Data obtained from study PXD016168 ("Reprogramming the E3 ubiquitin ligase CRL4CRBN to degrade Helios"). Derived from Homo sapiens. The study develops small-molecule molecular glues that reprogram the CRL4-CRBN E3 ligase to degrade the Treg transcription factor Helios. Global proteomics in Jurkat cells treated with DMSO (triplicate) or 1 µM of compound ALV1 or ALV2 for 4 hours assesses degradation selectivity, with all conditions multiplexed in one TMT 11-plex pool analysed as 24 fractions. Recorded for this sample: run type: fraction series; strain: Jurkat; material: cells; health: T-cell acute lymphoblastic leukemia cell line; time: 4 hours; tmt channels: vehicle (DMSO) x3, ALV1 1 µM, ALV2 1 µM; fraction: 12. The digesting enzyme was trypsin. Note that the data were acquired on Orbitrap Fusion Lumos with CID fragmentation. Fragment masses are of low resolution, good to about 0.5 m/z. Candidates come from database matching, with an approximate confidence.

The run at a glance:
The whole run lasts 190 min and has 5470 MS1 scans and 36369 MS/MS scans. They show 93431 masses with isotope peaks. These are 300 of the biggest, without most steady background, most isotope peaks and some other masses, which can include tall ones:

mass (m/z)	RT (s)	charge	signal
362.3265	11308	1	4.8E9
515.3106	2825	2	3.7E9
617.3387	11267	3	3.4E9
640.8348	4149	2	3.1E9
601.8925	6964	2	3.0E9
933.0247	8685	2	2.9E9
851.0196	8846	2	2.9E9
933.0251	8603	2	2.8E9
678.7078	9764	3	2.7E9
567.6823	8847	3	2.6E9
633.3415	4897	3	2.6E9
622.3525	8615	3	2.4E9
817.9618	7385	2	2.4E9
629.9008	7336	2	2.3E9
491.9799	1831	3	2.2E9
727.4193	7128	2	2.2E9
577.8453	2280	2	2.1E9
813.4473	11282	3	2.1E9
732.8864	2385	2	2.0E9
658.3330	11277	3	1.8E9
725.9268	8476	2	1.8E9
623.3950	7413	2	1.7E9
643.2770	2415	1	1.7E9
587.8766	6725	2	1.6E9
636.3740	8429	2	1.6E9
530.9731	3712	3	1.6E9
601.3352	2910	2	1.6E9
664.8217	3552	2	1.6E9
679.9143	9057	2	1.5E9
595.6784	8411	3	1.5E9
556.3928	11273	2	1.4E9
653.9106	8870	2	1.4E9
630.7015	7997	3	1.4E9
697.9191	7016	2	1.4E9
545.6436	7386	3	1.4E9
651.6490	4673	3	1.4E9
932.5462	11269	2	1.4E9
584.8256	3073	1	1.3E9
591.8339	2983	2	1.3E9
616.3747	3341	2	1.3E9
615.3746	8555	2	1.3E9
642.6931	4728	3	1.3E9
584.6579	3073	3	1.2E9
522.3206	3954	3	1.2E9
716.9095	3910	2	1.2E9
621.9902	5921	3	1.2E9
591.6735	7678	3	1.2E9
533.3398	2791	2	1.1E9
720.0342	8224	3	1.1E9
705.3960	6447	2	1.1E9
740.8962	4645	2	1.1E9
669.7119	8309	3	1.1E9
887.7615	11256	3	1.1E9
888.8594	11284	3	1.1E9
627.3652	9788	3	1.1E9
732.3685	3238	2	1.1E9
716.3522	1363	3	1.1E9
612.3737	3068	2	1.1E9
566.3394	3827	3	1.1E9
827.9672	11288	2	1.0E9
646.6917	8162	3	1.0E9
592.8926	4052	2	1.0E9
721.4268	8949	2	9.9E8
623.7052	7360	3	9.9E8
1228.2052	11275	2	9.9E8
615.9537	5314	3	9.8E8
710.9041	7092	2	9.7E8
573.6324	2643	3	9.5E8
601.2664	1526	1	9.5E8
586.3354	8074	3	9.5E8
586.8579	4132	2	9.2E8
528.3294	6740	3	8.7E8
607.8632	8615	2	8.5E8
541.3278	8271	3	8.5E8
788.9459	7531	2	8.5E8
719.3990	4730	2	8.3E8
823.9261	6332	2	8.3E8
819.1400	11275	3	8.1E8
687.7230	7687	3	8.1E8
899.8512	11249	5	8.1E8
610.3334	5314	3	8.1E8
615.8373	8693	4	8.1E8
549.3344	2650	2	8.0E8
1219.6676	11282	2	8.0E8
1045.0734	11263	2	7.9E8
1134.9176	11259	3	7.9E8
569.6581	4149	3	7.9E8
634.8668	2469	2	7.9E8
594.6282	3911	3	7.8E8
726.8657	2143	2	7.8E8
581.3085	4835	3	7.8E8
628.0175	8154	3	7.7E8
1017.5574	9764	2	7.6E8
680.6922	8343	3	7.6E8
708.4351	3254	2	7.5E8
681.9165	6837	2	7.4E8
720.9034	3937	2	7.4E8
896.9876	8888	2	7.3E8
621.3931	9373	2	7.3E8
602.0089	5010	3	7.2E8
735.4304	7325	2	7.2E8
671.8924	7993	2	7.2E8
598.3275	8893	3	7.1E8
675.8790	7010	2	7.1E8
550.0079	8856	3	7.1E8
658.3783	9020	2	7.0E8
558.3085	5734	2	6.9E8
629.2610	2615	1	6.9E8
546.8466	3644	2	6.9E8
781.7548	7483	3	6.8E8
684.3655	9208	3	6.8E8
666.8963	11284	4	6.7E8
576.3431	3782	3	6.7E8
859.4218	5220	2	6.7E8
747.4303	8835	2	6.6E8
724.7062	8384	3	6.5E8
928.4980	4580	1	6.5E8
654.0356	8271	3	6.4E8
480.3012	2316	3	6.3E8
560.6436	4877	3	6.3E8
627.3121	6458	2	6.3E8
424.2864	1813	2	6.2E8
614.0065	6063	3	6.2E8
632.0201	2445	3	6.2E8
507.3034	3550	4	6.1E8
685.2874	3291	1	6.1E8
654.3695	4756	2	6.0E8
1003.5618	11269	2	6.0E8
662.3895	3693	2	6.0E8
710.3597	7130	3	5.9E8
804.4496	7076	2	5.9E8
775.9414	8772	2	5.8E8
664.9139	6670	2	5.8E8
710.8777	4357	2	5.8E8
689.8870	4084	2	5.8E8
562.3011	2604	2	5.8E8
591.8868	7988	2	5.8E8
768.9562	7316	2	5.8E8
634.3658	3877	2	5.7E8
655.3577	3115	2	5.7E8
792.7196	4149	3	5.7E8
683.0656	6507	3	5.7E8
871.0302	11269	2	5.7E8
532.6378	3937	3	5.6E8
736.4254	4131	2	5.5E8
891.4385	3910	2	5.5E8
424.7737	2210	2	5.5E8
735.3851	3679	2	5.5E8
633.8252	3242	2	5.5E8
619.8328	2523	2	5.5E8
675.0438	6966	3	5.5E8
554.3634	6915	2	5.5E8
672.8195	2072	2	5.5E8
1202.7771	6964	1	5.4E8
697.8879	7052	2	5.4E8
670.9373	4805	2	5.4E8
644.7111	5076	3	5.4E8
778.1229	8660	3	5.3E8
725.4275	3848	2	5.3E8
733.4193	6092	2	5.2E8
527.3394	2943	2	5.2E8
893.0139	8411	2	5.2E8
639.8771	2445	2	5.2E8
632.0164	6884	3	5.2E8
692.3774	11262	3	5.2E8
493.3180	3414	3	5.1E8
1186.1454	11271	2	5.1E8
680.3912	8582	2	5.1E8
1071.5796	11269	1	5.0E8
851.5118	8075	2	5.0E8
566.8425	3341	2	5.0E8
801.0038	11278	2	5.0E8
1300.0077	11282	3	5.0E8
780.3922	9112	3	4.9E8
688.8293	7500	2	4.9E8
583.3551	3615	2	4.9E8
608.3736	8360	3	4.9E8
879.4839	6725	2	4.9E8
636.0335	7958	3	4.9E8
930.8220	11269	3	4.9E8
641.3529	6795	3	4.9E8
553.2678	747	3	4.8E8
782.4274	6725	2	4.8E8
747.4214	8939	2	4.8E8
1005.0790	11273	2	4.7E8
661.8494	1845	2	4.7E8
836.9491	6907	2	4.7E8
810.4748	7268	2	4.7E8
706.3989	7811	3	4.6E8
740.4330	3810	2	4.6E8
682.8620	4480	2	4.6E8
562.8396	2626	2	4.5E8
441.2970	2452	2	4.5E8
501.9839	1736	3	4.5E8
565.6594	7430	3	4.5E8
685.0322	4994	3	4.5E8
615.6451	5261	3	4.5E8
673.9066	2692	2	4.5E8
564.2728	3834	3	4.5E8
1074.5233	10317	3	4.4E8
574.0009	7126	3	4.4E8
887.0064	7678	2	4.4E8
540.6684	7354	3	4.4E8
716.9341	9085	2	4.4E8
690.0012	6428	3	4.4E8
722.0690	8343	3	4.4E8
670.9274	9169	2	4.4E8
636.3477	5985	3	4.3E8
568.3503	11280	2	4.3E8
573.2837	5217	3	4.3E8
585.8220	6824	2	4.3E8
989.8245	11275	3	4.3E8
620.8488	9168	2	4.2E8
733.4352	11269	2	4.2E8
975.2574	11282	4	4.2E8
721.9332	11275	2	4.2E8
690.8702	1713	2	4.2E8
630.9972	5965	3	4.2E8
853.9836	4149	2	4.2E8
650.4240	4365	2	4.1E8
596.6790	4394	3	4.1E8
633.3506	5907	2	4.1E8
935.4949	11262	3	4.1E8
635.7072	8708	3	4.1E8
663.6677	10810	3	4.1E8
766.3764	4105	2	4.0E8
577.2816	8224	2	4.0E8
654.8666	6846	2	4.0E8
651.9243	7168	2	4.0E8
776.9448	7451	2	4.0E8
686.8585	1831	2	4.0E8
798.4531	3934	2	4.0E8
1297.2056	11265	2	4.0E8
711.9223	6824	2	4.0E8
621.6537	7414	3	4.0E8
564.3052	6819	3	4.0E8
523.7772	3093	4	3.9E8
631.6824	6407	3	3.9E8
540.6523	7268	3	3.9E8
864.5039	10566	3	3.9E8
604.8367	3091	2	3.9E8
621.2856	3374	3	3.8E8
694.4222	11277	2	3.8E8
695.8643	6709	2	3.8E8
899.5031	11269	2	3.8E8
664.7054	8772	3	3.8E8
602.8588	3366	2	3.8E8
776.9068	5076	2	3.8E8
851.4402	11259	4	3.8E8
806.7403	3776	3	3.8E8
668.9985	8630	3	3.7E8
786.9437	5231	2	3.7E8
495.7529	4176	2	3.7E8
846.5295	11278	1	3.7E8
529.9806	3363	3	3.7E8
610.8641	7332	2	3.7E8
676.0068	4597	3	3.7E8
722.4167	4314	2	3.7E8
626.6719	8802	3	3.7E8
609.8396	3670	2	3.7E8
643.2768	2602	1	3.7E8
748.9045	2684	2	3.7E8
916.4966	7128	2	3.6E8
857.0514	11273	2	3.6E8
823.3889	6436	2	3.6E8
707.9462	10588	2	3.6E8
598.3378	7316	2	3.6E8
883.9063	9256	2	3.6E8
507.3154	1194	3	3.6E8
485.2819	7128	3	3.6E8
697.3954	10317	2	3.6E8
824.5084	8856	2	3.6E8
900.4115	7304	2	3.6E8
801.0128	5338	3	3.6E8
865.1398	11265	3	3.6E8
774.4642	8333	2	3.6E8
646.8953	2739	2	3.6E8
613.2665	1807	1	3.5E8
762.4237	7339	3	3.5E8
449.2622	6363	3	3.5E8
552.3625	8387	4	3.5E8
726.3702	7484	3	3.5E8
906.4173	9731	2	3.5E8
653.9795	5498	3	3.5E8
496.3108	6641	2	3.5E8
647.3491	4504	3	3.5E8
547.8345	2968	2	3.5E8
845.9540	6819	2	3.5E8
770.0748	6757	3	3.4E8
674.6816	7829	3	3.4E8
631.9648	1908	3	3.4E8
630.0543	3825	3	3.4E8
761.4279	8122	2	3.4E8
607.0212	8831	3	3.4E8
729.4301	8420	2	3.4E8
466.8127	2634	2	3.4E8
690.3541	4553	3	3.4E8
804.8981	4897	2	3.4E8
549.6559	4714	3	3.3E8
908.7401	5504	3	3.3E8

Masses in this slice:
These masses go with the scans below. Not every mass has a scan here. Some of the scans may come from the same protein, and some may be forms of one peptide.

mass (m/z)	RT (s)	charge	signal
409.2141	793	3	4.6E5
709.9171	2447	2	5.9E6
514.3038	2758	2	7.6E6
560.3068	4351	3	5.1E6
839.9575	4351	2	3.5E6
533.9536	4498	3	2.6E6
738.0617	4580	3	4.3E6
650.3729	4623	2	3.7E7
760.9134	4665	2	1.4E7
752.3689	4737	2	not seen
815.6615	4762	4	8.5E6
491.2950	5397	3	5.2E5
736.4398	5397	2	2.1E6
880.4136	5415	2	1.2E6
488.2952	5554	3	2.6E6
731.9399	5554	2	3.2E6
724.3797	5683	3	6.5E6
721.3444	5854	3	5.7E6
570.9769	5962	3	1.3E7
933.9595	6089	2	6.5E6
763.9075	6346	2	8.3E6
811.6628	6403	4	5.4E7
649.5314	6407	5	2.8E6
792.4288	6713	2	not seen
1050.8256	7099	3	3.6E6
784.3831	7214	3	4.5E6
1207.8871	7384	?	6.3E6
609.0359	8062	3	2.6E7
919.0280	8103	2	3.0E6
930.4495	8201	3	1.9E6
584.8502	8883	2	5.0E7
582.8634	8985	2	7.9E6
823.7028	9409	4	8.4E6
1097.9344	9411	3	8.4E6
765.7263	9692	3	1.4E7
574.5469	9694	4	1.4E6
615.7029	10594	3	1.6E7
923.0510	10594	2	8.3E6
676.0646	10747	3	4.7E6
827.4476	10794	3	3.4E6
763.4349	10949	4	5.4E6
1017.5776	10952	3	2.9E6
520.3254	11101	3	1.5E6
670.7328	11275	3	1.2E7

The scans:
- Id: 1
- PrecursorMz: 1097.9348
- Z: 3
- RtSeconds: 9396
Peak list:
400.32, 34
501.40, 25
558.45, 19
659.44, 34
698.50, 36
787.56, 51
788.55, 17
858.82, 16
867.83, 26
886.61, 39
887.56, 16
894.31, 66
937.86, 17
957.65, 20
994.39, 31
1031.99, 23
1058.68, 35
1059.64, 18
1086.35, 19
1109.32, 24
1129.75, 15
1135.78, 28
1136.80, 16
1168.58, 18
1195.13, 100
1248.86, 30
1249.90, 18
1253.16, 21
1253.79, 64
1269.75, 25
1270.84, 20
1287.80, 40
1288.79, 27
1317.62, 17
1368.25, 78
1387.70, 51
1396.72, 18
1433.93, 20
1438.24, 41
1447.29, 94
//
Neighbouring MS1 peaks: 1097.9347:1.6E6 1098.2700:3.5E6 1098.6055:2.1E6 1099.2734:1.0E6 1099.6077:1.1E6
Assigned peaks:
400.32,y3 +PQR
501.40,y4 +T
558.45,y5 +G
659.44,y6 +T
787.56,y7 +Q
886.61,y8 +V
957.65,y9 +A
1058.68,y10 +T
1129.75,y11 +A
1287.80,y13 +GT
698.50,b5
1135.78,b9
1248.86,b10 +L
1433.93,b13 +GGA
867.83,b16(2+) +AQT
1031.99,b20(2+)
1168.58,b23(2+) +TAT
1253.16,b25(2+) +AV
1317.62,b26(2+) +Q
1368.25,b27(2+) +T
1396.72,b28(2+) +G
1269.75,y13-H2O
858.82,b16-H2O(2+)
937.86,b18-H2O(2+)
894.31,b17-H2O(2+) or y18(2+)
994.39,y21(2+) or b19-H2O(2+)
788.55,y7 13C
887.56,y8 13C
1059.64,y10 13C
1136.80,b9 13C
1249.90,b10 13C
1270.84,y13-H2O 13C
1288.79,y13 13C
Peptide: [TMT6plex]-SPGVQPQLVLGGAAQTASLGTATAVQTGTPQR 0.99

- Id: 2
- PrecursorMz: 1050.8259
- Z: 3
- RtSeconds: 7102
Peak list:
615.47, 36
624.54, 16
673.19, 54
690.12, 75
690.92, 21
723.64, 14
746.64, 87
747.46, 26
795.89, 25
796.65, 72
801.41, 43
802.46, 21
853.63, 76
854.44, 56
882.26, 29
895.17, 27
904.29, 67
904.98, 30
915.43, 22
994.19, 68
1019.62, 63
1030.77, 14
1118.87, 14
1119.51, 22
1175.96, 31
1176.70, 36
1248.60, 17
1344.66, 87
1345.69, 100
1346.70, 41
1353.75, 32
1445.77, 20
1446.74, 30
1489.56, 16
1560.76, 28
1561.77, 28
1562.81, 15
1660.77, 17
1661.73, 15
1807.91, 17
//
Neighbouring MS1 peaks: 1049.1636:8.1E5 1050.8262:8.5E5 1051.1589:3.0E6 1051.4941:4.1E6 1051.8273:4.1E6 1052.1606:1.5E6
Assigned peaks:
801.41,y8
915.43,y9 +N
1344.66,y13
673.19,y13(2+)
1445.77,y14 +T
723.64,y14(2+)
1560.76,y15 +D
690.12,b10(2+)
746.64,b11(2+) +I
795.89,b12(2+) +V
853.63,b13(2+) +D
904.29,b14(2+) +T
1118.87,b18(2+)
1175.96,b19(2+) +N
895.17,b14-H2O(2+)
624.54,b9(2+) or y12(2+)
802.46,y8 13C
1561.77,y15 13C
Peptide: [TMT6plex]-SSQHSLC[Carbamidomethyl]SMMIVDTPGFQNPEQGGSAR 0.90

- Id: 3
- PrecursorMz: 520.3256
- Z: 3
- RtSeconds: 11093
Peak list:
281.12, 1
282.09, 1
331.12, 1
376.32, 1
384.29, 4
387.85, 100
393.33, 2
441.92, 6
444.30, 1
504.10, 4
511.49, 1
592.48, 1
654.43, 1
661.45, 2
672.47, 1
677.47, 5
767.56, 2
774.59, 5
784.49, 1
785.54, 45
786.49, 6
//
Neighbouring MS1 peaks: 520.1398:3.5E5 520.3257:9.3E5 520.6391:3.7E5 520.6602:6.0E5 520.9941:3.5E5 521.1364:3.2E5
Assigned peaks:
677.47,y4
774.59,y5 +P
387.85,y5(2+)
672.47,b4
785.54,b5 +I
393.33,b5(2+)
441.92,b6(2+) +P
384.29,b5-H2O(2+)
786.49,b5 13C
Peptide: [TMT6plex]-DLLTIPPGFK[TMT6plex] 0.90

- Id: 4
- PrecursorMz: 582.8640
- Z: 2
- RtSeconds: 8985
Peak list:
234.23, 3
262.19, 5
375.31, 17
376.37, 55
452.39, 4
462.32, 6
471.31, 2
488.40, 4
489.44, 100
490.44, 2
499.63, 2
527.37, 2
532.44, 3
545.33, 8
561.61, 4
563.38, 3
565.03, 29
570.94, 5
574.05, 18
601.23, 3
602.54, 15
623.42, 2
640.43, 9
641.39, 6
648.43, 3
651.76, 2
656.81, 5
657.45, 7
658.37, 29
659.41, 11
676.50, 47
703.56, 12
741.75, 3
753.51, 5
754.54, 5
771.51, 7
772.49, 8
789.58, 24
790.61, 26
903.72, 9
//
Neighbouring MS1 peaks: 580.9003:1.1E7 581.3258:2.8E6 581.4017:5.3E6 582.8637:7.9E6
Assigned peaks:
376.37,y1 +K[TMT6plex]
489.44,y2 +I
602.54,y3 +L
703.56,y4 +T
790.61,y5 +S
903.72,y6 +L
452.39,y6(2+)
262.19,b2 +NF
375.31,b3 +L
462.32,b4 +S
563.38,b5 +T
676.50,b6 +L
789.58,b7 +I
545.33,b5-H2O
658.37,b6-H2O
771.51,b7-H2O
772.49,b7-NH3
234.23,a2
648.43,a6
574.05,p-H2O(2+)
490.44,y2 13C
Peptide: NFLSTLIK[TMT6plex] 0.99

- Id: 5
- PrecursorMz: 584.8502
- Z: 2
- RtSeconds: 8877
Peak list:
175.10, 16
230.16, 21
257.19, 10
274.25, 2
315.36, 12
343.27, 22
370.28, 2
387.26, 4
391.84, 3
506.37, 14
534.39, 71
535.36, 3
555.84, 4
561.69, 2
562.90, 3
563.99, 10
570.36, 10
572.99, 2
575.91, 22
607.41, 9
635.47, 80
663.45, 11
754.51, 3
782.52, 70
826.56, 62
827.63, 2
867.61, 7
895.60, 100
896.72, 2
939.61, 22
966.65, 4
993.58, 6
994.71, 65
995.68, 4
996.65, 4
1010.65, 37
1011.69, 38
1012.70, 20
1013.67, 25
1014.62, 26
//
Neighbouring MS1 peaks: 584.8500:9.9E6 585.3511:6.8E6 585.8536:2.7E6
Assigned peaks:
175.10,y1 +R
274.25,y2 +V
387.26,y3 +I
534.39,y4 +F
663.45,y5 +E
826.56,y6 +Y
343.27,b1 +[TMT6plex]-L
506.37,b2 +Y
635.47,b3 +E
782.52,b4 +F
895.60,b5 +I
994.71,b6 +V
257.19,y2-NH3
370.28,y3-NH3
315.36,a1
607.41,a3
754.51,a4
867.61,a5
966.65,a6
575.91,p-H2O(2+)
535.36,y4 13C
827.63,y6 13C
896.72,b5 13C
995.68,b6 13C
Peptide: [TMT6plex]-LYEFIVR 0.99

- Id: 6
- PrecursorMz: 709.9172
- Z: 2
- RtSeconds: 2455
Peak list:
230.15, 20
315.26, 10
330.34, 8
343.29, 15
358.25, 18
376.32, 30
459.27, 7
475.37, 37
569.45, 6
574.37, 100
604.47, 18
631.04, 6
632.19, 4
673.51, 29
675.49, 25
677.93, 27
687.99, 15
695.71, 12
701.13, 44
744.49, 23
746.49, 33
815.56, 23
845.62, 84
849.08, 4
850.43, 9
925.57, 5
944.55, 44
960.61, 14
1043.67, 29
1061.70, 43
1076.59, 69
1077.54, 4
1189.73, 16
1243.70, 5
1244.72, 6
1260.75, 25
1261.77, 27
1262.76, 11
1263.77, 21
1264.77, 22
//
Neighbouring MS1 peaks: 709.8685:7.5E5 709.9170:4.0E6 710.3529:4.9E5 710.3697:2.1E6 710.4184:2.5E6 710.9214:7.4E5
Assigned peaks:
376.32,y1 +K[TMT6plex]
475.37,y2 +V
604.47,y3 +E
675.49,y4 +A
746.49,y5 +A
845.62,y6 +V
960.61,y7 +D
1061.70,y8 +T
358.25,b1 +[TMT6plex]-Q
459.27,b2 +T
574.37,b3 +D
673.51,b4 +V
744.49,b5 +A
815.56,b6 +A
944.55,b7 +E
1043.67,b8 +V
330.34,a1
701.13,p-H2O(2+)
Peptide: [TMT6plex]-QTDVAAEVK[TMT6plex] 0.99

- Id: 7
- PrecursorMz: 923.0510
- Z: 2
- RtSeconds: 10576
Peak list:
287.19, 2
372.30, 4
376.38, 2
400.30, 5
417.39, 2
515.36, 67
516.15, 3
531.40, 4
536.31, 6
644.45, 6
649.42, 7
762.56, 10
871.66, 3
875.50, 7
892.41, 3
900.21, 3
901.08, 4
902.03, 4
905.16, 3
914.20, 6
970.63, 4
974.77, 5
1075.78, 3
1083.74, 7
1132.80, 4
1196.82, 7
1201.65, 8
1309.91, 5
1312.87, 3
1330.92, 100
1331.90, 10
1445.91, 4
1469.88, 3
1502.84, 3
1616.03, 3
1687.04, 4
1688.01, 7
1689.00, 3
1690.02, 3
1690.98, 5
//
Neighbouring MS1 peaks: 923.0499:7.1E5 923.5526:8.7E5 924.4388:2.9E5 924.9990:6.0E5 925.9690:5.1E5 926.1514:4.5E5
Assigned peaks:
376.38,y1 +K[TMT6plex]
536.31,y2 +C[Carbamidomethyl]
649.42,y3 +L
762.56,y4 +L
875.50,y5 +I
974.77,y6 +V
1075.78,y7 +T
1132.80,y8 +G
1330.92,y10 +PT
1445.91,y11 +D
287.19,b1 +[TMT6plex]-G
400.30,b2 +L
515.36,b3 +D
871.66,b7
970.63,b8 +V
1083.74,b9 +I
1196.82,b10 +L
1309.91,b11 +L
1469.88,b12 +C[Carbamidomethyl]
1312.87,y10-H2O
372.30,a2
914.20,p-H2O(2+)
1331.90,y10 13C
Peptide: [TMT6plex]-GLDPTGTVILLC[Carbamidomethyl]K[TMT6plex] 0.99

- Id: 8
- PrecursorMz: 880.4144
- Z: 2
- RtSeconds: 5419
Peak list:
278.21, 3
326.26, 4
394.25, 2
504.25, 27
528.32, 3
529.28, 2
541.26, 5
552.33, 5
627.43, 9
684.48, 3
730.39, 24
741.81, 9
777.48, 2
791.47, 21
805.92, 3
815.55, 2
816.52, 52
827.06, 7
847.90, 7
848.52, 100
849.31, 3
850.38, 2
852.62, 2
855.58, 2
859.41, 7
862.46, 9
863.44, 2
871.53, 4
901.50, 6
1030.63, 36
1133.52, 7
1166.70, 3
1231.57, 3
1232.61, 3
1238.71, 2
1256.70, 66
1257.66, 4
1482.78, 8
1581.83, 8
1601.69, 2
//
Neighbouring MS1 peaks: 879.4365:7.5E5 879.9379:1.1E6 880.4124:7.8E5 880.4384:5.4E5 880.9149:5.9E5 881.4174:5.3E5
Assigned peaks:
278.21,y2 +VC[Carbamidomethyl]
504.25,y4 +PQ[Deamidated]
730.39,y6 +PE
859.41,y7 +E
1133.52,y10 +GGC[Carbamidomethyl]
528.32,b3 +[TMT6plex]-GLQ
627.43,b4 +V
684.48,b5 +G
901.50,b7 +GC[Carbamidomethyl]
1030.63,b8 +E
1256.70,b10 +PE
1482.78,b12 +PQ[Deamidated]
1581.83,b13 +V
1238.71,b10-H2O
871.53,p-H2O(2+)
1257.66,b10 13C
Peptide: [TMT6plex]-GLQVGGC[Carbamidomethyl]EPEPQ[Deamidated]VC[Carbamidomethyl] 0.95

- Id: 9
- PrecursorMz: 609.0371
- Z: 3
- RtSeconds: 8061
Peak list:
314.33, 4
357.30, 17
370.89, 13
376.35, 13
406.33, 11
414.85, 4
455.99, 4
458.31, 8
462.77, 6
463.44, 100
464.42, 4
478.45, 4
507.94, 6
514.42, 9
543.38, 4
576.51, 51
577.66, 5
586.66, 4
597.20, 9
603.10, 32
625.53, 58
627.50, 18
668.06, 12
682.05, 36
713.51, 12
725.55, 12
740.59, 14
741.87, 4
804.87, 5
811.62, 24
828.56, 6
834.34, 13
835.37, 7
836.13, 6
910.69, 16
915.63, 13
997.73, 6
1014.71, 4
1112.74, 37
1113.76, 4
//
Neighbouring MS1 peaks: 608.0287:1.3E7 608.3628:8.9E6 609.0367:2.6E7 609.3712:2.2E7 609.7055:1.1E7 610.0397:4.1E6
Assigned peaks:
376.35,y1 +K[TMT6plex]
463.44,y2 +S
576.51,y3 +I
713.51,y4 +H
828.56,y5 +D
414.85,y5(2+)
915.63,y6 +S
458.31,y6(2+)
1014.71,y7 +V
507.94,y7(2+)
543.38,y8(2+) +A
514.42,b3 +[TMT6plex]-GNI
627.50,b4 +I
314.33,b4(2+)
740.59,b5 +L
370.89,b5(2+)
811.62,b6 +A
406.33,b6(2+)
910.69,b7 +V
455.99,b7(2+)
997.73,b8 +S
1112.74,b9 +D
625.53,b10(2+) +H
682.05,b11(2+) +I
725.55,b12(2+) +S
603.10,p-H2O(3+)
464.42,y2 13C
577.66,y3 13C
1113.76,b9 13C
Peptide: [TMT6plex]-GNIILAVSDHISK[TMT6plex] 0.99

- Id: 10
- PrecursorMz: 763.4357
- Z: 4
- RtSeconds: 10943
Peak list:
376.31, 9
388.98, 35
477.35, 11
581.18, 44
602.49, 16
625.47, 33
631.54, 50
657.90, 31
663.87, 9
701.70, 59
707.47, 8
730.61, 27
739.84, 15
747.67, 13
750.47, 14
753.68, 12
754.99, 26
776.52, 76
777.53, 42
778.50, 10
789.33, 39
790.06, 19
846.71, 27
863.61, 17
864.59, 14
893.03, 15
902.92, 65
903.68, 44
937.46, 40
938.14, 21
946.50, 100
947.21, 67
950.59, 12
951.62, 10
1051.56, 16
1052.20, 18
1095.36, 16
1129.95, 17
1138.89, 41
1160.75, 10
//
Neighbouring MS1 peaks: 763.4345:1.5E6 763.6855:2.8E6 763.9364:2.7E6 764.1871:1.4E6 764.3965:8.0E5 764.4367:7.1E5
Assigned peaks:
376.31,y1 +K[TMT6plex]
477.35,y2 +T
776.52,y5 +PSD
388.98,y5(2+)
863.61,y6 +S
950.59,y7 +S
1160.75,y9 +PL
790.06,y21(3+)
739.84,b11(2+)
789.33,b12(2+) +V
902.92,b15(2+) +GGL
946.50,b16(2+) +S
1051.56,b18(2+) +PL
777.53,y5 13C
Peptide: [TMT6plex]-ELLVSQHTVQLVGGLSPLSSPSDTK[TMT6plex] 0.90

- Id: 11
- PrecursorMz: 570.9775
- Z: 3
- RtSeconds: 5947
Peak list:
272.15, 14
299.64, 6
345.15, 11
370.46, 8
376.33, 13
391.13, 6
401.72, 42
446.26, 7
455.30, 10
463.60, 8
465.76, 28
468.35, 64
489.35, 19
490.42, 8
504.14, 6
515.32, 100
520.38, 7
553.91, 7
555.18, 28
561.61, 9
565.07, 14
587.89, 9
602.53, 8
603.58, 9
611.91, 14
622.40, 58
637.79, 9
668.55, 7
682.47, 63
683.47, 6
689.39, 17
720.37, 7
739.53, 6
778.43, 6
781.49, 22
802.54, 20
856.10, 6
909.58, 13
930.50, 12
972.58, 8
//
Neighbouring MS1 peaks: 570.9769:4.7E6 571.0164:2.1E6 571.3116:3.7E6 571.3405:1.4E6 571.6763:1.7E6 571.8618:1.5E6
Assigned peaks:
272.15,y2 +PR
468.35,y4 +PV
682.47,y6 +DV
781.49,y7 +V
909.58,y8 +Q
689.39,b5
802.54,b6 +L
401.72,b6(2+)
930.50,b7 +Q
465.76,b7(2+)
515.32,b8(2+) +V
622.40,b10(2+) +DV
720.37,b12(2+) +PV
446.26,y8-H2O(2+)
668.55,y12-H2O(2+)
455.30,y8(2+) or b3-NH3
565.07,p-H2O(3+)
683.47,y6 13C
Peptide: [TMT6plex]-AGNC[Carbamidomethyl]GLQVDVPVPR 0.90

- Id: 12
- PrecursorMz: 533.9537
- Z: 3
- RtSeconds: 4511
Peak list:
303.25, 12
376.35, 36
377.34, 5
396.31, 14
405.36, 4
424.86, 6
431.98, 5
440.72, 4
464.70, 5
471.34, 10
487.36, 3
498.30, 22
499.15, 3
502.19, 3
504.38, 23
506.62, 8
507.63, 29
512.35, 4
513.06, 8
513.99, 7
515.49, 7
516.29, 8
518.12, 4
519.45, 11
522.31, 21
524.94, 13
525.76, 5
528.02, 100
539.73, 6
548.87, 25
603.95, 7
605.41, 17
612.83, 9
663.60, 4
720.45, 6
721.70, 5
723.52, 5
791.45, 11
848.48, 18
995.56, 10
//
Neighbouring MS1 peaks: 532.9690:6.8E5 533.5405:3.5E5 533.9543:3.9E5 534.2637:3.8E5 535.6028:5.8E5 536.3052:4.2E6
Assigned peaks:
376.35,y1 +K[TMT6plex]
504.38,y2 +Q
605.41,y3 +T
303.25,y3(2+)
405.36,y5(2+) +GF
440.72,y6(2+) +A
720.45,b4
791.45,b5 +A
848.48,b6 +G
424.86,b6(2+)
995.56,b7 +F
498.30,b7(2+)
548.87,b8(2+) +T
612.83,b9(2+) +Q
487.36,y2-NH3
603.95,b9-H2O(2+)
396.31,b5(2+) or y5-H2O(2+)
528.02,p-H2O(3+)
377.34,y1 13C
Peptide: [TMT6plex]-DM[Oxidation]DIAGFTQK[TMT6plex] 0.99

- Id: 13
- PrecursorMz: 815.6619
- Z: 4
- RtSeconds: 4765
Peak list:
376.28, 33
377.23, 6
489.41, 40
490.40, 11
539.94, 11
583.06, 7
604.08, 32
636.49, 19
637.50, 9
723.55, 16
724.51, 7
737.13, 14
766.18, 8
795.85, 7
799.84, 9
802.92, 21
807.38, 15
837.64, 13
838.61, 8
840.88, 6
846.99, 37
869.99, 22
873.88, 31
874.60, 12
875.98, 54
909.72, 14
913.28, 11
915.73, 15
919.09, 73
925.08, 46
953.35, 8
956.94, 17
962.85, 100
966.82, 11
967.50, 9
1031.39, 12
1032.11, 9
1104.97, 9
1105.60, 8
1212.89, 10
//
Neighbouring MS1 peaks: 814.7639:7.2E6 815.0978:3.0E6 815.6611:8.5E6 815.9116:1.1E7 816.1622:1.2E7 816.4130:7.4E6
Assigned peaks:
376.28,y1 +K[TMT6plex]
489.41,y2 +I
636.49,y3 +F
723.55,y4 +S
837.64,y5 +N
539.94,b8(2+)
604.08,b9(2+) +Q
873.88,b14(2+)
583.06,b14(3+)
966.82,b16(2+) +GE
1031.39,b17(2+) +E
1104.97,b18(2+) +M[Oxidation]
737.13,b18(3+)
377.23,y1 13C
490.40,y2 13C
637.50,y3 13C
724.51,y4 13C
838.61,y5 13C
Peptide: [TMT6plex]-HSTPHAAFQPNSQIGEEM[Oxidation]SQNSFIK[TMT6plex] 0.99

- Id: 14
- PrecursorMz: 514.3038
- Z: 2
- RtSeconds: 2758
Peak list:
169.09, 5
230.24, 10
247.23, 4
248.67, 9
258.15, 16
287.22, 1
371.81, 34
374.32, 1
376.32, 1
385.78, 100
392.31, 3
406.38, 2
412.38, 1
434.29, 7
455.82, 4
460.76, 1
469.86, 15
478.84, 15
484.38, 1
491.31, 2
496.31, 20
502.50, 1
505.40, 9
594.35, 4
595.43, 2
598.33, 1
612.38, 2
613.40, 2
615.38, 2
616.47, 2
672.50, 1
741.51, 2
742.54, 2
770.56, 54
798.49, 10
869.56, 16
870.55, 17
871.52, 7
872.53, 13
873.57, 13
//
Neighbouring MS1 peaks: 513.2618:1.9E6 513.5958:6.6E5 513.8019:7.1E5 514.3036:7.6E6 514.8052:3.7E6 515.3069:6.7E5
Assigned peaks: none made
Peptide: no peptide assigned

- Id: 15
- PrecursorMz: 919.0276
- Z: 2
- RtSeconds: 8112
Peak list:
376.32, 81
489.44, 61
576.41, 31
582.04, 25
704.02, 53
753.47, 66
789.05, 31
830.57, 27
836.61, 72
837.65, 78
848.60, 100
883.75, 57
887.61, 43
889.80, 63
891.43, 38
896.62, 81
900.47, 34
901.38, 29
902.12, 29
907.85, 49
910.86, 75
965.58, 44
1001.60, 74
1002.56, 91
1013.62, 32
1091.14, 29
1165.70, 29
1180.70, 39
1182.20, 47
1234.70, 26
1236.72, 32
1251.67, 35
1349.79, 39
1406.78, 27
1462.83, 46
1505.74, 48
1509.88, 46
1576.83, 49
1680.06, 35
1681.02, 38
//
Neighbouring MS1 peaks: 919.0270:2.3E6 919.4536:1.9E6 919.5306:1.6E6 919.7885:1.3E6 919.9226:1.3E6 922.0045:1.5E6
Assigned peaks:
376.32,y1 +K[TMT6plex]
489.44,y2 +L
836.61,y5 +YAI
1001.60,b7
Peptide: [TMT6plex]-VSNENLDYAILK[TMT6plex] 0.90

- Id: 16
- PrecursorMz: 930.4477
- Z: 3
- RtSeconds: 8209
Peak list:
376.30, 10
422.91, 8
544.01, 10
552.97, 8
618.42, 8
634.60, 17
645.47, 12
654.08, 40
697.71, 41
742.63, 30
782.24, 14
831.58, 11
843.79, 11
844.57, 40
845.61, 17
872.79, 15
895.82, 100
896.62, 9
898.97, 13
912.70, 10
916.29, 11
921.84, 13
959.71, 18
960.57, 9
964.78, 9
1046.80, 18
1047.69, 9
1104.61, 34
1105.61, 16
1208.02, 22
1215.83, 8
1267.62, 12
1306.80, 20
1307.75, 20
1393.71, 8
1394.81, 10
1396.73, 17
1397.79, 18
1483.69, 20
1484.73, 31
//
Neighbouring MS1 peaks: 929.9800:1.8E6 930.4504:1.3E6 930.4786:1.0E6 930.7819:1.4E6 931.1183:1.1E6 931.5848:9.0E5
Assigned peaks:
376.30,y1 +K[TMT6plex]
618.42,y3 +EL
844.57,y5 +PE
422.91,y5(2+)
959.71,y6 +D
1046.80,y7 +S
1306.80,y9 +PY
654.08,y9(2+)
1393.71,y10 +S
697.71,y10(2+)
843.79,y12(2+) +YE
1104.61,b8
552.97,b8(2+)
1267.62,b9 +Y
634.60,b9(2+)
1396.73,b10 +E
1483.69,b11 +S
742.63,b11(2+)
872.79,b13(2+) +PY
916.29,b14(2+) +S
1208.02,b19(2+)
782.24,b12-H2O(2+)
964.78,b15-H2O(2+)
845.61,y5 13C
960.57,y6 13C
1047.69,y7 13C
1105.61,b8 13C
1307.75,y9 13C
1397.79,b10 13C
Peptide: [TMT6plex]-PMPM[Oxidation]DTSVYESPYSDPEELK[TMT6plex] 0.50; or [TMT6plex]-PM[Oxidation]PMDTSVYESPYSDPEELK[TMT6plex] 0.40
Too few site-determining ions to place the modification firmly.

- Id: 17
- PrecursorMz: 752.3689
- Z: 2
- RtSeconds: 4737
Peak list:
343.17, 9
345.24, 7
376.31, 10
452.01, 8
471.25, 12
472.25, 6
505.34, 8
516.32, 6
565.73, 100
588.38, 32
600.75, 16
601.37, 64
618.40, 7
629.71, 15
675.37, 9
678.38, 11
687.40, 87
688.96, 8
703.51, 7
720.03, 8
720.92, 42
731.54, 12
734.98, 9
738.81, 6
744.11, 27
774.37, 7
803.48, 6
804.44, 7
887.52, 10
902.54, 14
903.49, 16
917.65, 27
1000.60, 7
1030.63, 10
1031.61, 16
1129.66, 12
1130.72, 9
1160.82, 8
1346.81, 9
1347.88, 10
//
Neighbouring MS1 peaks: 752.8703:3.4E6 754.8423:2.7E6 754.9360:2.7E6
Assigned peaks: none made
Peptide: no confident match

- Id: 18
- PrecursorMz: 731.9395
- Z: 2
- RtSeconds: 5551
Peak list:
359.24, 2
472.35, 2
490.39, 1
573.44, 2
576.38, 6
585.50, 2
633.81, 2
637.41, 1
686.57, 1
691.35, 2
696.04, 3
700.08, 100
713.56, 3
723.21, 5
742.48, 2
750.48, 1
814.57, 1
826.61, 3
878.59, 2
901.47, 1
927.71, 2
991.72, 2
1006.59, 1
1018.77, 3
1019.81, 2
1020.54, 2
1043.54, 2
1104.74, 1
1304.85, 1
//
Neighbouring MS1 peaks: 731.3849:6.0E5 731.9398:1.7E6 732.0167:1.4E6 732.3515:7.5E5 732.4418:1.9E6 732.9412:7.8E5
Assigned peaks:
490.39,y2 +NK[TMT6plex]
637.41,y3 +M[Oxidation]
585.50,b3 +[TMT6plex]-EIL
713.56,b4 +Q
826.61,b5 +I
723.21,p-H2O(2+)
Peptide: [TMT6plex]-EILQIM[Oxidation]NK[TMT6plex] 0.90

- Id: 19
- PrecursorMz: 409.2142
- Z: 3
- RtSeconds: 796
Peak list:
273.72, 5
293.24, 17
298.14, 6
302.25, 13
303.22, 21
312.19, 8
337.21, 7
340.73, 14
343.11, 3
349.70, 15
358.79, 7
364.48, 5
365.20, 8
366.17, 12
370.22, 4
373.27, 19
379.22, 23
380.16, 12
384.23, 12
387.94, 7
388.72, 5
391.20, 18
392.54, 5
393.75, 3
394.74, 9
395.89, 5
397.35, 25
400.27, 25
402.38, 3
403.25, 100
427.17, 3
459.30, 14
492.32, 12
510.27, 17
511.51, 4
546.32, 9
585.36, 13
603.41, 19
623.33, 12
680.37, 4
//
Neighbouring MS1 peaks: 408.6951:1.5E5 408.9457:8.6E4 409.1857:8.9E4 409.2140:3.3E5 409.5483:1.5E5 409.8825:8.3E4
Assigned peaks: none made
Peptide: no confident match

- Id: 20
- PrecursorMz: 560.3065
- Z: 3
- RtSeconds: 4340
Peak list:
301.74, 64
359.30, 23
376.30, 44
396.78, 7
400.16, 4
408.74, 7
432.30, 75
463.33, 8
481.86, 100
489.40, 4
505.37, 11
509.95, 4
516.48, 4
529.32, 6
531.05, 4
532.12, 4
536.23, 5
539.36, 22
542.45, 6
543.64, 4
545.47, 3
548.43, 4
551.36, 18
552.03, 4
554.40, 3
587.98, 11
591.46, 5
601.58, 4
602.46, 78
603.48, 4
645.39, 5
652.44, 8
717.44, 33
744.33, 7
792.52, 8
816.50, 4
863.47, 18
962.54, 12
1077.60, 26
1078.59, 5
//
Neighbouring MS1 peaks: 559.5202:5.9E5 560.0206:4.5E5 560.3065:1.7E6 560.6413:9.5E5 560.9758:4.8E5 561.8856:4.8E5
Assigned peaks:
376.30,y1 +K[TMT6plex]
505.37,y2 +E
602.46,y3 +P
301.74,y3(2+)
717.44,y4 +D
816.50,y5 +V
408.74,y5(2+)
516.48,b3 +[TMT6plex]-SAQ
645.39,b4 +E
792.52,b5 +F
396.78,b5(2+)
863.47,b6 +A
432.30,b6(2+)
962.54,b7 +V
481.86,b7(2+)
1077.60,b8 +D
539.36,b8(2+)
587.98,b9(2+) +P
652.44,b10(2+) +E
359.30,y1-NH3 or y4(2+)
603.48,y3 13C
1078.59,b8 13C
Peptide: [TMT6plex]-SAQEFAVDPEK[TMT6plex] 0.99

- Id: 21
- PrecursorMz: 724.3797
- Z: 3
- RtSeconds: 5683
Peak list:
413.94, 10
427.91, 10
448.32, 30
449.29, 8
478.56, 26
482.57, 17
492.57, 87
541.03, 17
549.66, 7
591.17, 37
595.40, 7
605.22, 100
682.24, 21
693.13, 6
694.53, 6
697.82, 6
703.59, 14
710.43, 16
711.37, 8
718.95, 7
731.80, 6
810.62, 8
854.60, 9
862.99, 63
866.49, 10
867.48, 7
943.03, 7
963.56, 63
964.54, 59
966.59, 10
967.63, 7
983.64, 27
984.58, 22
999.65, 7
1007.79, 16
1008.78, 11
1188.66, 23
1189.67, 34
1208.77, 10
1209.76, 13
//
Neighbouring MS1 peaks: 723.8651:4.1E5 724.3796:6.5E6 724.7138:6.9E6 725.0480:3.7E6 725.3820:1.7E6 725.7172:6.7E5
Assigned peaks:
448.32,y3 +C[Carbamidomethyl]LR
710.43,y5 +FD
866.49,y7 +GV
963.56,y8 +P
482.57,y8(2+)
1188.66,y10 +PQ
854.60,b6
427.91,b6(2+)
983.64,b7 +E
492.57,b7(2+)
541.03,b8(2+) +P
1208.77,b9 +Q
605.22,b9(2+)
682.24,b11(2+) +PG
731.80,b12(2+) +V
966.59,b7-NH3
449.29,y3 13C
711.37,y5 13C
967.63,b7-NH3 13C
984.58,b7 13C
Peptide: [TMT6plex]-NRPSGLEPQPGVFDC[Carbamidomethyl]LR 0.99

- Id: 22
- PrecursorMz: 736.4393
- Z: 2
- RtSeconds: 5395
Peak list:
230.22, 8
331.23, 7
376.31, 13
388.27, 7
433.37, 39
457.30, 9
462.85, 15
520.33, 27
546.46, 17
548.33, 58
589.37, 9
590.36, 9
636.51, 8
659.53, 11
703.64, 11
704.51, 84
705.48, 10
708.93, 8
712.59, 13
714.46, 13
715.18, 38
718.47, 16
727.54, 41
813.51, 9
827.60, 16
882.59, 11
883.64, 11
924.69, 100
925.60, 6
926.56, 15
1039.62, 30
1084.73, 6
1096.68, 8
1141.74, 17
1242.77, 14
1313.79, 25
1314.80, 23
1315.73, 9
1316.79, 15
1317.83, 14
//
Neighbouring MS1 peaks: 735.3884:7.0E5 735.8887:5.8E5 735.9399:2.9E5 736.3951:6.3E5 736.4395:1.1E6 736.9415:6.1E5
Assigned peaks:
376.31,y1 +K[TMT6plex]
433.37,y2 +G
546.46,y3 +L
659.53,y4 +L
827.60,y6 +PA
924.69,y7 +P
462.85,y7(2+)
1084.73,y8 +C[Carbamidomethyl]
1141.74,y9 +G
331.23,b1 +[TMT6plex]-T
388.27,b2 +G
548.33,b3 +C[Carbamidomethyl]
813.51,b6 +PPA
926.56,b7 +L
1039.62,b8 +L
1096.68,b9 +G
712.59,y5-H2O
520.33,a3
714.46,a5
727.54,p-H2O(2+)
925.60,y7 13C
Peptide: [TMT6plex]-TGC[Carbamidomethyl]PPALLGK[TMT6plex] 0.99

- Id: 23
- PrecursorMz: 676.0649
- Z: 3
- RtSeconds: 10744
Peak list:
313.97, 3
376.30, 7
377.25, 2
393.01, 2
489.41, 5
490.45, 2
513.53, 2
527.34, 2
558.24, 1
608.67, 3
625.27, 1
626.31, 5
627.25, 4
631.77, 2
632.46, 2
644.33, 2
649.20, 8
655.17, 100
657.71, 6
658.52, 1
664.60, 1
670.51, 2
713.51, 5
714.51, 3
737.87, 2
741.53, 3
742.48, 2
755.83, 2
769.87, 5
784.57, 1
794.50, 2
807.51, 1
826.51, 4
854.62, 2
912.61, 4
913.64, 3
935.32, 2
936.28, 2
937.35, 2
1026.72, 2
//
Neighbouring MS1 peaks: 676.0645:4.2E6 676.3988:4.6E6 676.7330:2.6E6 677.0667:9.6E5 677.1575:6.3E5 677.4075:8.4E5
Assigned peaks:
376.30,y1 +K[TMT6plex]
489.41,y2 +L
313.97,y3(2+) +H
741.53,y4 +D
657.71,y9(2+)
713.51,b5
784.57,b6 +A
912.61,b7 +Q
513.53,b8(2+) +L
649.20,y9-NH3(2+)
377.25,y1 13C
490.45,y2 13C
714.51,b5 13C
Peptide: [TMT6plex]-ALLADAQLM[Oxidation]LDHLK[TMT6plex] 0.99

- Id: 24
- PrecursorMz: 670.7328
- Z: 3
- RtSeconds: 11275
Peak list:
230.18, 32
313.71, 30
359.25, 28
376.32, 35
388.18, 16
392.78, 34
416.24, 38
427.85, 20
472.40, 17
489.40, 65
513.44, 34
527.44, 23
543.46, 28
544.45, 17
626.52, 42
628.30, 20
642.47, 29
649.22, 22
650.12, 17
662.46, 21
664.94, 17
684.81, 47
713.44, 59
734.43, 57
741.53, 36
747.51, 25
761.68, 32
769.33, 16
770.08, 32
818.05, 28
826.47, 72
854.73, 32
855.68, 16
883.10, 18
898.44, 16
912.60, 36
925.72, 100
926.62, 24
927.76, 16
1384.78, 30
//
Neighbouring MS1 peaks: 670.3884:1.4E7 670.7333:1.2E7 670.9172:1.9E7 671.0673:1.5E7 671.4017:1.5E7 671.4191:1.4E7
Against scan 23, this peptide measures about 16.00 Da lighter. Shared peaks include that scan's b5, b7, b8(2+), y1, y2, y3(2+) and y4. Moved by the same mass, divided by the ion's charge: that scan's y9(2+) to 649.22.
Assigned peaks:
376.32,y1 +K[TMT6plex]
489.40,y2 +L
626.52,y3 +H
313.71,y3(2+)
741.53,y4 +D
854.73,y5 +L
427.85,y5(2+)
649.22,y9(2+)
527.44,b3 +[TMT6plex]-ALL
713.44,b5 +AD
392.78,b6(2+) +A
912.60,b7 +Q
513.44,b8(2+) +L
1384.78,b11 +MLD
761.68,b12(2+) +H
818.05,b13(2+) +L
359.25,y1-NH3
472.40,y2-NH3
664.94,p-H2O(3+)
Peptide: [TMT6plex]-ALLADAQLMLDHLK[TMT6plex] 0.98

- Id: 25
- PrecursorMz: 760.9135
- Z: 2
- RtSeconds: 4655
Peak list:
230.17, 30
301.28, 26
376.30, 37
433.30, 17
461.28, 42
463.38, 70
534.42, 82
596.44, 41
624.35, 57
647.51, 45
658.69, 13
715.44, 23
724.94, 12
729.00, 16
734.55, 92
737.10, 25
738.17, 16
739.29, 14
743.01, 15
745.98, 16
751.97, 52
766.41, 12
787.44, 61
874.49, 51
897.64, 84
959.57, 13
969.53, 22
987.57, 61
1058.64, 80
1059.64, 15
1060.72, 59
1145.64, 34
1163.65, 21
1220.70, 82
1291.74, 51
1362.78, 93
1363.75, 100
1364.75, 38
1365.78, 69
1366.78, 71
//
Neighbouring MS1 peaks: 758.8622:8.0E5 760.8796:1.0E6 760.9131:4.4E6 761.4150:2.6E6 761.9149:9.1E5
Assigned peaks:
376.30,y1 +K[TMT6plex]
463.38,y2 +S
534.42,y3 +A
647.51,y4 +L
734.55,y5 +S
897.64,y6 +Y
1060.72,y7 +Y
1220.70,y8 +C[Carbamidomethyl]
301.28,b1 +[TMT6plex]-A
461.28,b2 +C[Carbamidomethyl]
624.35,b3 +Y
787.44,b4 +Y
874.49,b5 +S
987.57,b6 +L
1058.64,b7 +A
1145.64,b8 +S
969.53,b6-H2O
433.30,a2
596.44,a3
959.57,a6
751.97,p-H2O(2+)
1059.64,b7 13C
Peptide: [TMT6plex]-AC[Carbamidomethyl]YYSLASK[TMT6plex] 0.99

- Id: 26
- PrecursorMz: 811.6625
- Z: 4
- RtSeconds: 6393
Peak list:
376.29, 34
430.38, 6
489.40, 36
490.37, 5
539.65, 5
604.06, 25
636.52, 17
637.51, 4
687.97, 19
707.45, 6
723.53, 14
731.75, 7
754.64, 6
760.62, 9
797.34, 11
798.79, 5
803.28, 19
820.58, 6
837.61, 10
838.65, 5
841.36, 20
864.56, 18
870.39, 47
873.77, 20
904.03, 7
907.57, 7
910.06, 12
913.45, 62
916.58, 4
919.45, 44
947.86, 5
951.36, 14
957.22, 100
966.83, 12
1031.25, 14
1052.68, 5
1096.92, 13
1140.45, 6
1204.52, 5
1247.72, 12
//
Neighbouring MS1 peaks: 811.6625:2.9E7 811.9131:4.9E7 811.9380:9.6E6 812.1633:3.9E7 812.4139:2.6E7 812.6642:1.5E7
Against scan 13, the neutral mass is about 16.00 Da lighter. The peaks in common include that scan's b14(2+), b16(2+), b17(2+), y1, y2, y3, y4 and y5. Moved by the same mass, divided by the ion's charge: that scan's b18(2+) to 1096.92.
Assigned peaks:
376.29,y1 +K[TMT6plex]
489.40,y2 +I
636.52,y3 +F
723.53,y4 +S
837.61,y5 +N
1052.68,y7 +SQ
604.06,b9(2+)
873.77,b14(2+)
966.83,b16(2+) +GE
1031.25,b17(2+) +E
687.97,b17(3+)
1096.92,b18(2+) +M
760.62,b19(3+) +S
803.28,b20(3+) +Q
841.36,b21(3+) +N
919.45,b23(3+) +SF
957.22,b24(3+) +I
820.58,y5-NH3
870.39,y13(2+) or b22(3+)
490.37,y2 13C
637.51,y3 13C
838.65,y5 13C
Peptide: [TMT6plex]-HSTPHAAFQPNSQIGEEMSQNSFIK[TMT6plex] 0.99

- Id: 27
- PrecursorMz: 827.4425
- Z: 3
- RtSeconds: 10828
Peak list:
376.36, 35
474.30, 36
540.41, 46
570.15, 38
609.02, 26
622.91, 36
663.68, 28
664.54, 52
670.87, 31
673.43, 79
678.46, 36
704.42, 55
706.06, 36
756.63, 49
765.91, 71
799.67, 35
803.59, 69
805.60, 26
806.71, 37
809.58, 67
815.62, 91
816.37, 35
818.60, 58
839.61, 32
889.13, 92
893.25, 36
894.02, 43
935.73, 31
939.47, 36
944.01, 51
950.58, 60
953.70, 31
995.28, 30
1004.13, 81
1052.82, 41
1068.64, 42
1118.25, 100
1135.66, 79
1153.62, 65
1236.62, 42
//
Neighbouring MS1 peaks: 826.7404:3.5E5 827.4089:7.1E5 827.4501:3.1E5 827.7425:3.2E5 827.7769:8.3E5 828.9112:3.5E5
Assigned peaks:
474.30,y4
704.42,y6 +TE
803.59,y7 +V
950.58,y8 +F
1135.66,y10 +GQ
1236.62,y11 +T
678.46,b4
953.70,b7 +FGA
622.91,b10(2+) +SGF
673.43,b11(2+) +T
765.91,b13(2+) +GQ
839.61,b14(2+) +F
889.13,b15(2+) +V
939.47,b16(2+) +T
1004.13,b17(2+) +E
1068.64,b18(2+) +E
1118.25,b19(2+) +V
1153.62,b20(2+) +A
Peptide: [TMT6plex]-HLVVFGASGFTGQFVTEEVAR 0.99

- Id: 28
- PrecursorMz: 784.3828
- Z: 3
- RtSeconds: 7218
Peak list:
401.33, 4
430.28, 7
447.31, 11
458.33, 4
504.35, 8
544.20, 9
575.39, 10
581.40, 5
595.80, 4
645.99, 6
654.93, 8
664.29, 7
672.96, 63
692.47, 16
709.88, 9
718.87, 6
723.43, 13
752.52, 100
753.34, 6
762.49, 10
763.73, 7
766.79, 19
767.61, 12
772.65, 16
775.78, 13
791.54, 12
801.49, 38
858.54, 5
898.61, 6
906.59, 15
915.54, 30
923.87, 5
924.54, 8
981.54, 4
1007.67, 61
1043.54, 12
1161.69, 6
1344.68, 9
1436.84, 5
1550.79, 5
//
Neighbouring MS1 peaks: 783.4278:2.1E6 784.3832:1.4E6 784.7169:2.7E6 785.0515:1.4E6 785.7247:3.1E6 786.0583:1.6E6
Relative to scan 2, this peptide measures about 799.33 Da lighter. Recurring here: that scan's y8, y9, y13, y13(2+) and y14(2+). Moved by the same mass, divided by the ion's charge: that scan's b14(2+) to 504.35 (b7(2+) here), b18(2+) to 718.87 (b11(2+) here).
Assigned peaks:
447.31,y5
575.39,y6 +Q
801.49,y8 +PE
401.33,y8(2+)
915.54,y9 +N
458.33,y9(2+)
1043.54,y10 +Q
595.80,y11(2+) +F
1344.68,y13 +PG
672.96,y13(2+)
723.43,y14(2+) +T
692.47,b4
791.54,b5 +V
906.59,b6 +D
1007.67,b7 +T
504.35,b7(2+)
1161.69,b9 +PG
581.40,b9(2+)
654.93,b10(2+) +F
1436.84,b11 +Q
718.87,b11(2+)
1550.79,b12 +N
775.78,b12(2+)
981.54,b16(2+)
898.61,y9-NH3
772.65,y15-NH3(2+)
645.99,b10-H2O(2+)
709.88,b11-H2O(2+)
Peptide: [TMT6plex]-SMMIVDTPGFQNPEQGGSAR 0.99

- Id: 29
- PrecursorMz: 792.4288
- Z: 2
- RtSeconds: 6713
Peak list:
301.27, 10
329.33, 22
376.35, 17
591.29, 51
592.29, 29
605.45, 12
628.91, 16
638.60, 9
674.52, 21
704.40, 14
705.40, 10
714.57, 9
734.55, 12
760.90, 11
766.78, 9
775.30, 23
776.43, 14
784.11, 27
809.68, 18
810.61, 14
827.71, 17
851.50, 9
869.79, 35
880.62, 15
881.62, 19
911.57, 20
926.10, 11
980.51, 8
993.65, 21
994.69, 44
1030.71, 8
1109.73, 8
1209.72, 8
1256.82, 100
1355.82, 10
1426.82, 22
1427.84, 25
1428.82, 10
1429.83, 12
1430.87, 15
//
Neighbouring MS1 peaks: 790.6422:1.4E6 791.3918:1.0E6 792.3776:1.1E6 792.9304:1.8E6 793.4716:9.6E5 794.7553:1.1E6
Relative to scan 12, the neutral mass is about 16.00 Da lighter. Shared peaks include scan 12's y1 and y3. Moved by the same mass: that scan's b4 to 704.40, b5 to 775.30.
Assigned peaks:
376.35,y1 +K[TMT6plex]
605.45,y3 +TQ
880.62,y6 +AGF
993.65,y7 +I
591.29,b3 +[TMT6plex]-DMD
704.40,b4 +I
775.30,b5 +A
734.55,y4-H2O
776.43,b5 13C
Peptide: [TMT6plex]-DMDIAGFTQK[TMT6plex] 0.99

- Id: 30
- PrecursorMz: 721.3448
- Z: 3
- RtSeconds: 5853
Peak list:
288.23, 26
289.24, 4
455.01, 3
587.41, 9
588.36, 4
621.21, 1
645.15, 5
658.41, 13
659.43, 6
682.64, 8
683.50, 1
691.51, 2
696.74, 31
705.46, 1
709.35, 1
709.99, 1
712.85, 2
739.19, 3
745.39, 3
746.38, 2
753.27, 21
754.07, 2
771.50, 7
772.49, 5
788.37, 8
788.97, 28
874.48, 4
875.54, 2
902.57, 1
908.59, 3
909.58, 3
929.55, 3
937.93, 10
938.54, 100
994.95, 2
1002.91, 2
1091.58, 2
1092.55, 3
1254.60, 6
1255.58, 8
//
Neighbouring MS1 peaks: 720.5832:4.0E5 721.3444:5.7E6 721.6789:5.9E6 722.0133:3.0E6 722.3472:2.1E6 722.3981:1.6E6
Assigned peaks:
288.23,y2 +LR
587.41,y5 +PSD
658.41,y6 +A
771.50,y7 +L
908.59,y8 +H
455.01,y8(2+)
645.15,y11(2+) +C[Carbamidomethyl]GY
745.39,b4
874.48,b5 +E
1091.58,b7 +C[Carbamidomethyl]G
1254.60,b8 +Y
696.74,b9(2+) +H
753.27,b10(2+) +L
788.37,b11(2+) +A
937.93,b14(2+) +PSD
659.43,y6 13C
875.54,b5 13C
Peptide: [TMT6plex]-EAWEEC[Carbamidomethyl]GYHLAPSDLR 0.99

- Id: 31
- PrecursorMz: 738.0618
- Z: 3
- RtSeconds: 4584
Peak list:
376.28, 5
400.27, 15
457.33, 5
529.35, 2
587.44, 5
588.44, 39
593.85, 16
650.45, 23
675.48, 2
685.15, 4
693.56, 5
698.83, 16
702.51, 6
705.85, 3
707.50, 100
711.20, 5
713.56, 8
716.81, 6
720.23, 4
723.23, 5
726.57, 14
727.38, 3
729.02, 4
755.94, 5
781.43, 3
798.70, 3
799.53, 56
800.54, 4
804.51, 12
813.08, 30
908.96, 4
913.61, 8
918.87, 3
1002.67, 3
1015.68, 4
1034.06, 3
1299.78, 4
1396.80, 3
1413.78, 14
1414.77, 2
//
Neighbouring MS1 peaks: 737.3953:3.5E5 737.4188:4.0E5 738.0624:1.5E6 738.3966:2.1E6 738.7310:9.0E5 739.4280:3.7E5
Assigned peaks:
376.28,y1 +K[TMT6plex]
588.44,y3 +PD
702.51,y4 +N
799.53,y5 +P
400.27,y5(2+)
913.61,y6 +N
457.33,y6(2+)
529.35,b7(2+)
593.85,b8(2+) +E
1299.78,b9 +L
650.45,b9(2+)
1413.78,b10 +N
707.50,b10(2+)
755.94,b11(2+) +P
813.08,b12(2+) +N
781.43,y5-H2O
1396.80,b10-NH3
698.83,b10-H2O(2+) or b10-NH3(2+)
800.54,y5 13C
1414.77,b10 13C
Peptide: [TMT6plex]-LM[Oxidation]HLTSEELNPNPDK[TMT6plex] 0.99

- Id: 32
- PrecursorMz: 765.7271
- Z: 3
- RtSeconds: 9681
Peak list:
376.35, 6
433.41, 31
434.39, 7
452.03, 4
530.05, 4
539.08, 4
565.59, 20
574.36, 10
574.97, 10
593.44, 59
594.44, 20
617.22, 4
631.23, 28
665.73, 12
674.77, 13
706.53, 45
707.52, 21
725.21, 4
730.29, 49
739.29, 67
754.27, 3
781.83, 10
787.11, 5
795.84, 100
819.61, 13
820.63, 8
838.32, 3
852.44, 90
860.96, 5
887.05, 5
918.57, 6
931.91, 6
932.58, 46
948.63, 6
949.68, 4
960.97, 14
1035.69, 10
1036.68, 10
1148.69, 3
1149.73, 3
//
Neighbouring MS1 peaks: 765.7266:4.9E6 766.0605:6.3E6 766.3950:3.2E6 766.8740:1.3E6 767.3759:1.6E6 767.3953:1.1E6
Assigned peaks:
376.35,y1 +K[TMT6plex]
433.41,y2 +G
593.44,y3 +C[Carbamidomethyl]
706.53,y4 +L
819.61,y5 +I
948.63,y6 +E
1035.69,y7 +S
1148.69,y8 +L
574.97,y8(2+)
452.03,b5(2+)
539.08,b7(2+) +SS
574.36,b8(2+) +A
631.23,b9(2+) +L
674.77,b10(2+) +S
739.29,b11(2+) +E
795.84,b12(2+) +I
931.91,b14(2+) +LC[Carbamidomethyl]
565.59,b8-H2O(2+)
665.73,b10-H2O(2+) or b10-NH3(2+)
434.39,y2 13C
594.44,y3 13C
707.52,y4 13C
820.63,y5 13C
949.68,y6 13C
Peptide: [TMT6plex]-NC[Carbamidomethyl]NHFSSALSEILC[Carbamidomethyl]GK[TMT6plex] 0.99

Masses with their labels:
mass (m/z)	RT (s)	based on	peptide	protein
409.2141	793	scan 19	not assigned	-
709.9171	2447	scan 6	[TMT6plex]-QTDVAAEVK[TMT6plex]	ZNF217
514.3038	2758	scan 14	not assigned	-
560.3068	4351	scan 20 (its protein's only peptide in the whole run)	[TMT6plex]-SAQEFAVDPEK[TMT6plex]	QSER1 (rests on one peptide)
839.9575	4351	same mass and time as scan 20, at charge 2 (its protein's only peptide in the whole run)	[TMT6plex]-SAQEFAVDPEK[TMT6plex]	QSER1 (rests on one peptide)
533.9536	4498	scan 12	[TMT6plex]-DM[Oxidation]DIAGFTQK[TMT6plex]	MYO18A
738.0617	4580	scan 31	[TMT6plex]-LM[Oxidation]HLTSEELNPNPDK[TMT6plex]	NUDCD1
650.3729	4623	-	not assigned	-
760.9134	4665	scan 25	[TMT6plex]-AC[Carbamidomethyl]YYSLASK[TMT6plex]	ZAP70
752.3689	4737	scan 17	not assigned	-
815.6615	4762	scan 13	[TMT6plex]-HSTPHAAFQPNSQIGEEM[Oxidation]SQNSFIK[TMT6plex]	ACIN1
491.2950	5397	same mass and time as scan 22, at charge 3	[TMT6plex]-TGC[Carbamidomethyl]PPALLGK[TMT6plex]	ZNF217
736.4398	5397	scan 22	[TMT6plex]-TGC[Carbamidomethyl]PPALLGK[TMT6plex]	ZNF217
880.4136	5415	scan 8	[TMT6plex]-GLQVGGC[Carbamidomethyl]EPEPQ[Deamidated]VC[Carbamidomethyl]	THOP1
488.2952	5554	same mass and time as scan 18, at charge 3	[TMT6plex]-EILQIM[Oxidation]NK[TMT6plex]	PNPT1
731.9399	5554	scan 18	[TMT6plex]-EILQIM[Oxidation]NK[TMT6plex]	PNPT1
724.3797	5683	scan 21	[TMT6plex]-NRPSGLEPQPGVFDC[Carbamidomethyl]LR	ZAP70
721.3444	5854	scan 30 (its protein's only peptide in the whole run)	[TMT6plex]-EAWEEC[Carbamidomethyl]GYHLAPSDLR	NUDT14 (rests on one peptide)
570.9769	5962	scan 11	[TMT6plex]-AGNC[Carbamidomethyl]GLQVDVPVPR	PFAS
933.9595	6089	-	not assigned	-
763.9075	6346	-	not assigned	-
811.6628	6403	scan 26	[TMT6plex]-HSTPHAAFQPNSQIGEEMSQNSFIK[TMT6plex]	ACIN1
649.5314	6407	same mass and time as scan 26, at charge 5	[TMT6plex]-HSTPHAAFQPNSQIGEEMSQNSFIK[TMT6plex]	ACIN1
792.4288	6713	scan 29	[TMT6plex]-DMDIAGFTQK[TMT6plex]	MYO18A
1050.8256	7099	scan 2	[TMT6plex]-SSQHSLC[Carbamidomethyl]SMMIVDTPGFQNPEQGGSAR	MYO18A
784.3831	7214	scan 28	[TMT6plex]-SMMIVDTPGFQNPEQGGSAR	MYO18A
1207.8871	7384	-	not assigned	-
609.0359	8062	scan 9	[TMT6plex]-GNIILAVSDHISK[TMT6plex]	FAM120B
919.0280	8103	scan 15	[TMT6plex]-VSNENLDYAILK[TMT6plex]	FAM111B
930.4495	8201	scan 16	[TMT6plex]-PMPM[Oxidation]DTSVYESPYSDPEELK[TMT6plex] (site uncertain)	ZAP70
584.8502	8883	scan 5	[TMT6plex]-LYEFIVR	TOP3A
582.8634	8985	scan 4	NFLSTLIK[TMT6plex]	TAF4
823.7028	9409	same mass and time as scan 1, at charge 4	[TMT6plex]-SPGVQPQLVLGGAAQTASLGTATAVQTGTPQR	TAF4
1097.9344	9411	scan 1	[TMT6plex]-SPGVQPQLVLGGAAQTASLGTATAVQTGTPQR	TAF4
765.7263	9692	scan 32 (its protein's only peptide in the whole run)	[TMT6plex]-NC[Carbamidomethyl]NHFSSALSEILC[Carbamidomethyl]GK[TMT6plex]	DESI2 (rests on one peptide)
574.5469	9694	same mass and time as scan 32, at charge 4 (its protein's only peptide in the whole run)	[TMT6plex]-NC[Carbamidomethyl]NHFSSALSEILC[Carbamidomethyl]GK[TMT6plex]	DESI2 (rests on one peptide)
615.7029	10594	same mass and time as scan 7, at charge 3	[TMT6plex]-GLDPTGTVILLC[Carbamidomethyl]K[TMT6plex]	SKIC2
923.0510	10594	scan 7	[TMT6plex]-GLDPTGTVILLC[Carbamidomethyl]K[TMT6plex]	SKIC2
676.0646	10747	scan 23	[TMT6plex]-ALLADAQLM[Oxidation]LDHLK[TMT6plex]	MYO18A
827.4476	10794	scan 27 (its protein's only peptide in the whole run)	[TMT6plex]-HLVVFGASGFTGQFVTEEVAR	SCCPDH (rests on one peptide)
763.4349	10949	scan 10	[TMT6plex]-ELLVSQHTVQLVGGLSPLSSPSDTK[TMT6plex]	ACIN1
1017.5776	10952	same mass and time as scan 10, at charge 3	[TMT6plex]-ELLVSQHTVQLVGGLSPLSSPSDTK[TMT6plex]	ACIN1
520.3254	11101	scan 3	[TMT6plex]-DLLTIPPGFK[TMT6plex]	SKIC2
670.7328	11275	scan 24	[TMT6plex]-ALLADAQLMLDHLK[TMT6plex]	MYO18A

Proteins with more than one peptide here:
- Scans 1 and 4: 2 peptides of Transcription initiation factor TFIID subunit 4 (TAF4, O00268). These scans cover residues 543-574 and 598-605 of its 1085 residues.
- Scans 2, 12, 23, 24, 28 and 29: 4 peptides of Unconventional myosin-XVIIIa (MYO18A, Q92614). These scans cover residues 777-803, 1506-1515 and 1663-1676 of its 2054 residues.
- Scans 3 and 7: 2 peptides of Superkiller complex protein 2 (SKIC2, Q15477). These scans cover residues 182-191 and 708-720 of its 1246 residues.
- Scans 6 and 22: 2 peptides of Zinc finger protein 217 (ZNF217, O75362). These scans cover residues 526-534 and 754-763 of its 1048 residues.
- Scans 10, 13 and 26: 2 peptides of Apoptotic chromatin condensation inducer in the nucleus (ACIN1, Q9UKV3). These scans cover residues 114-138 and 463-487 of its 1341 residues.
- Scans 16, 21 and 25: 3 peptides of Tyrosine-protein kinase ZAP-70 (ZAP70, P43403). These scans cover residues 103-119, 307-326 and 595-603 of its 619 residues.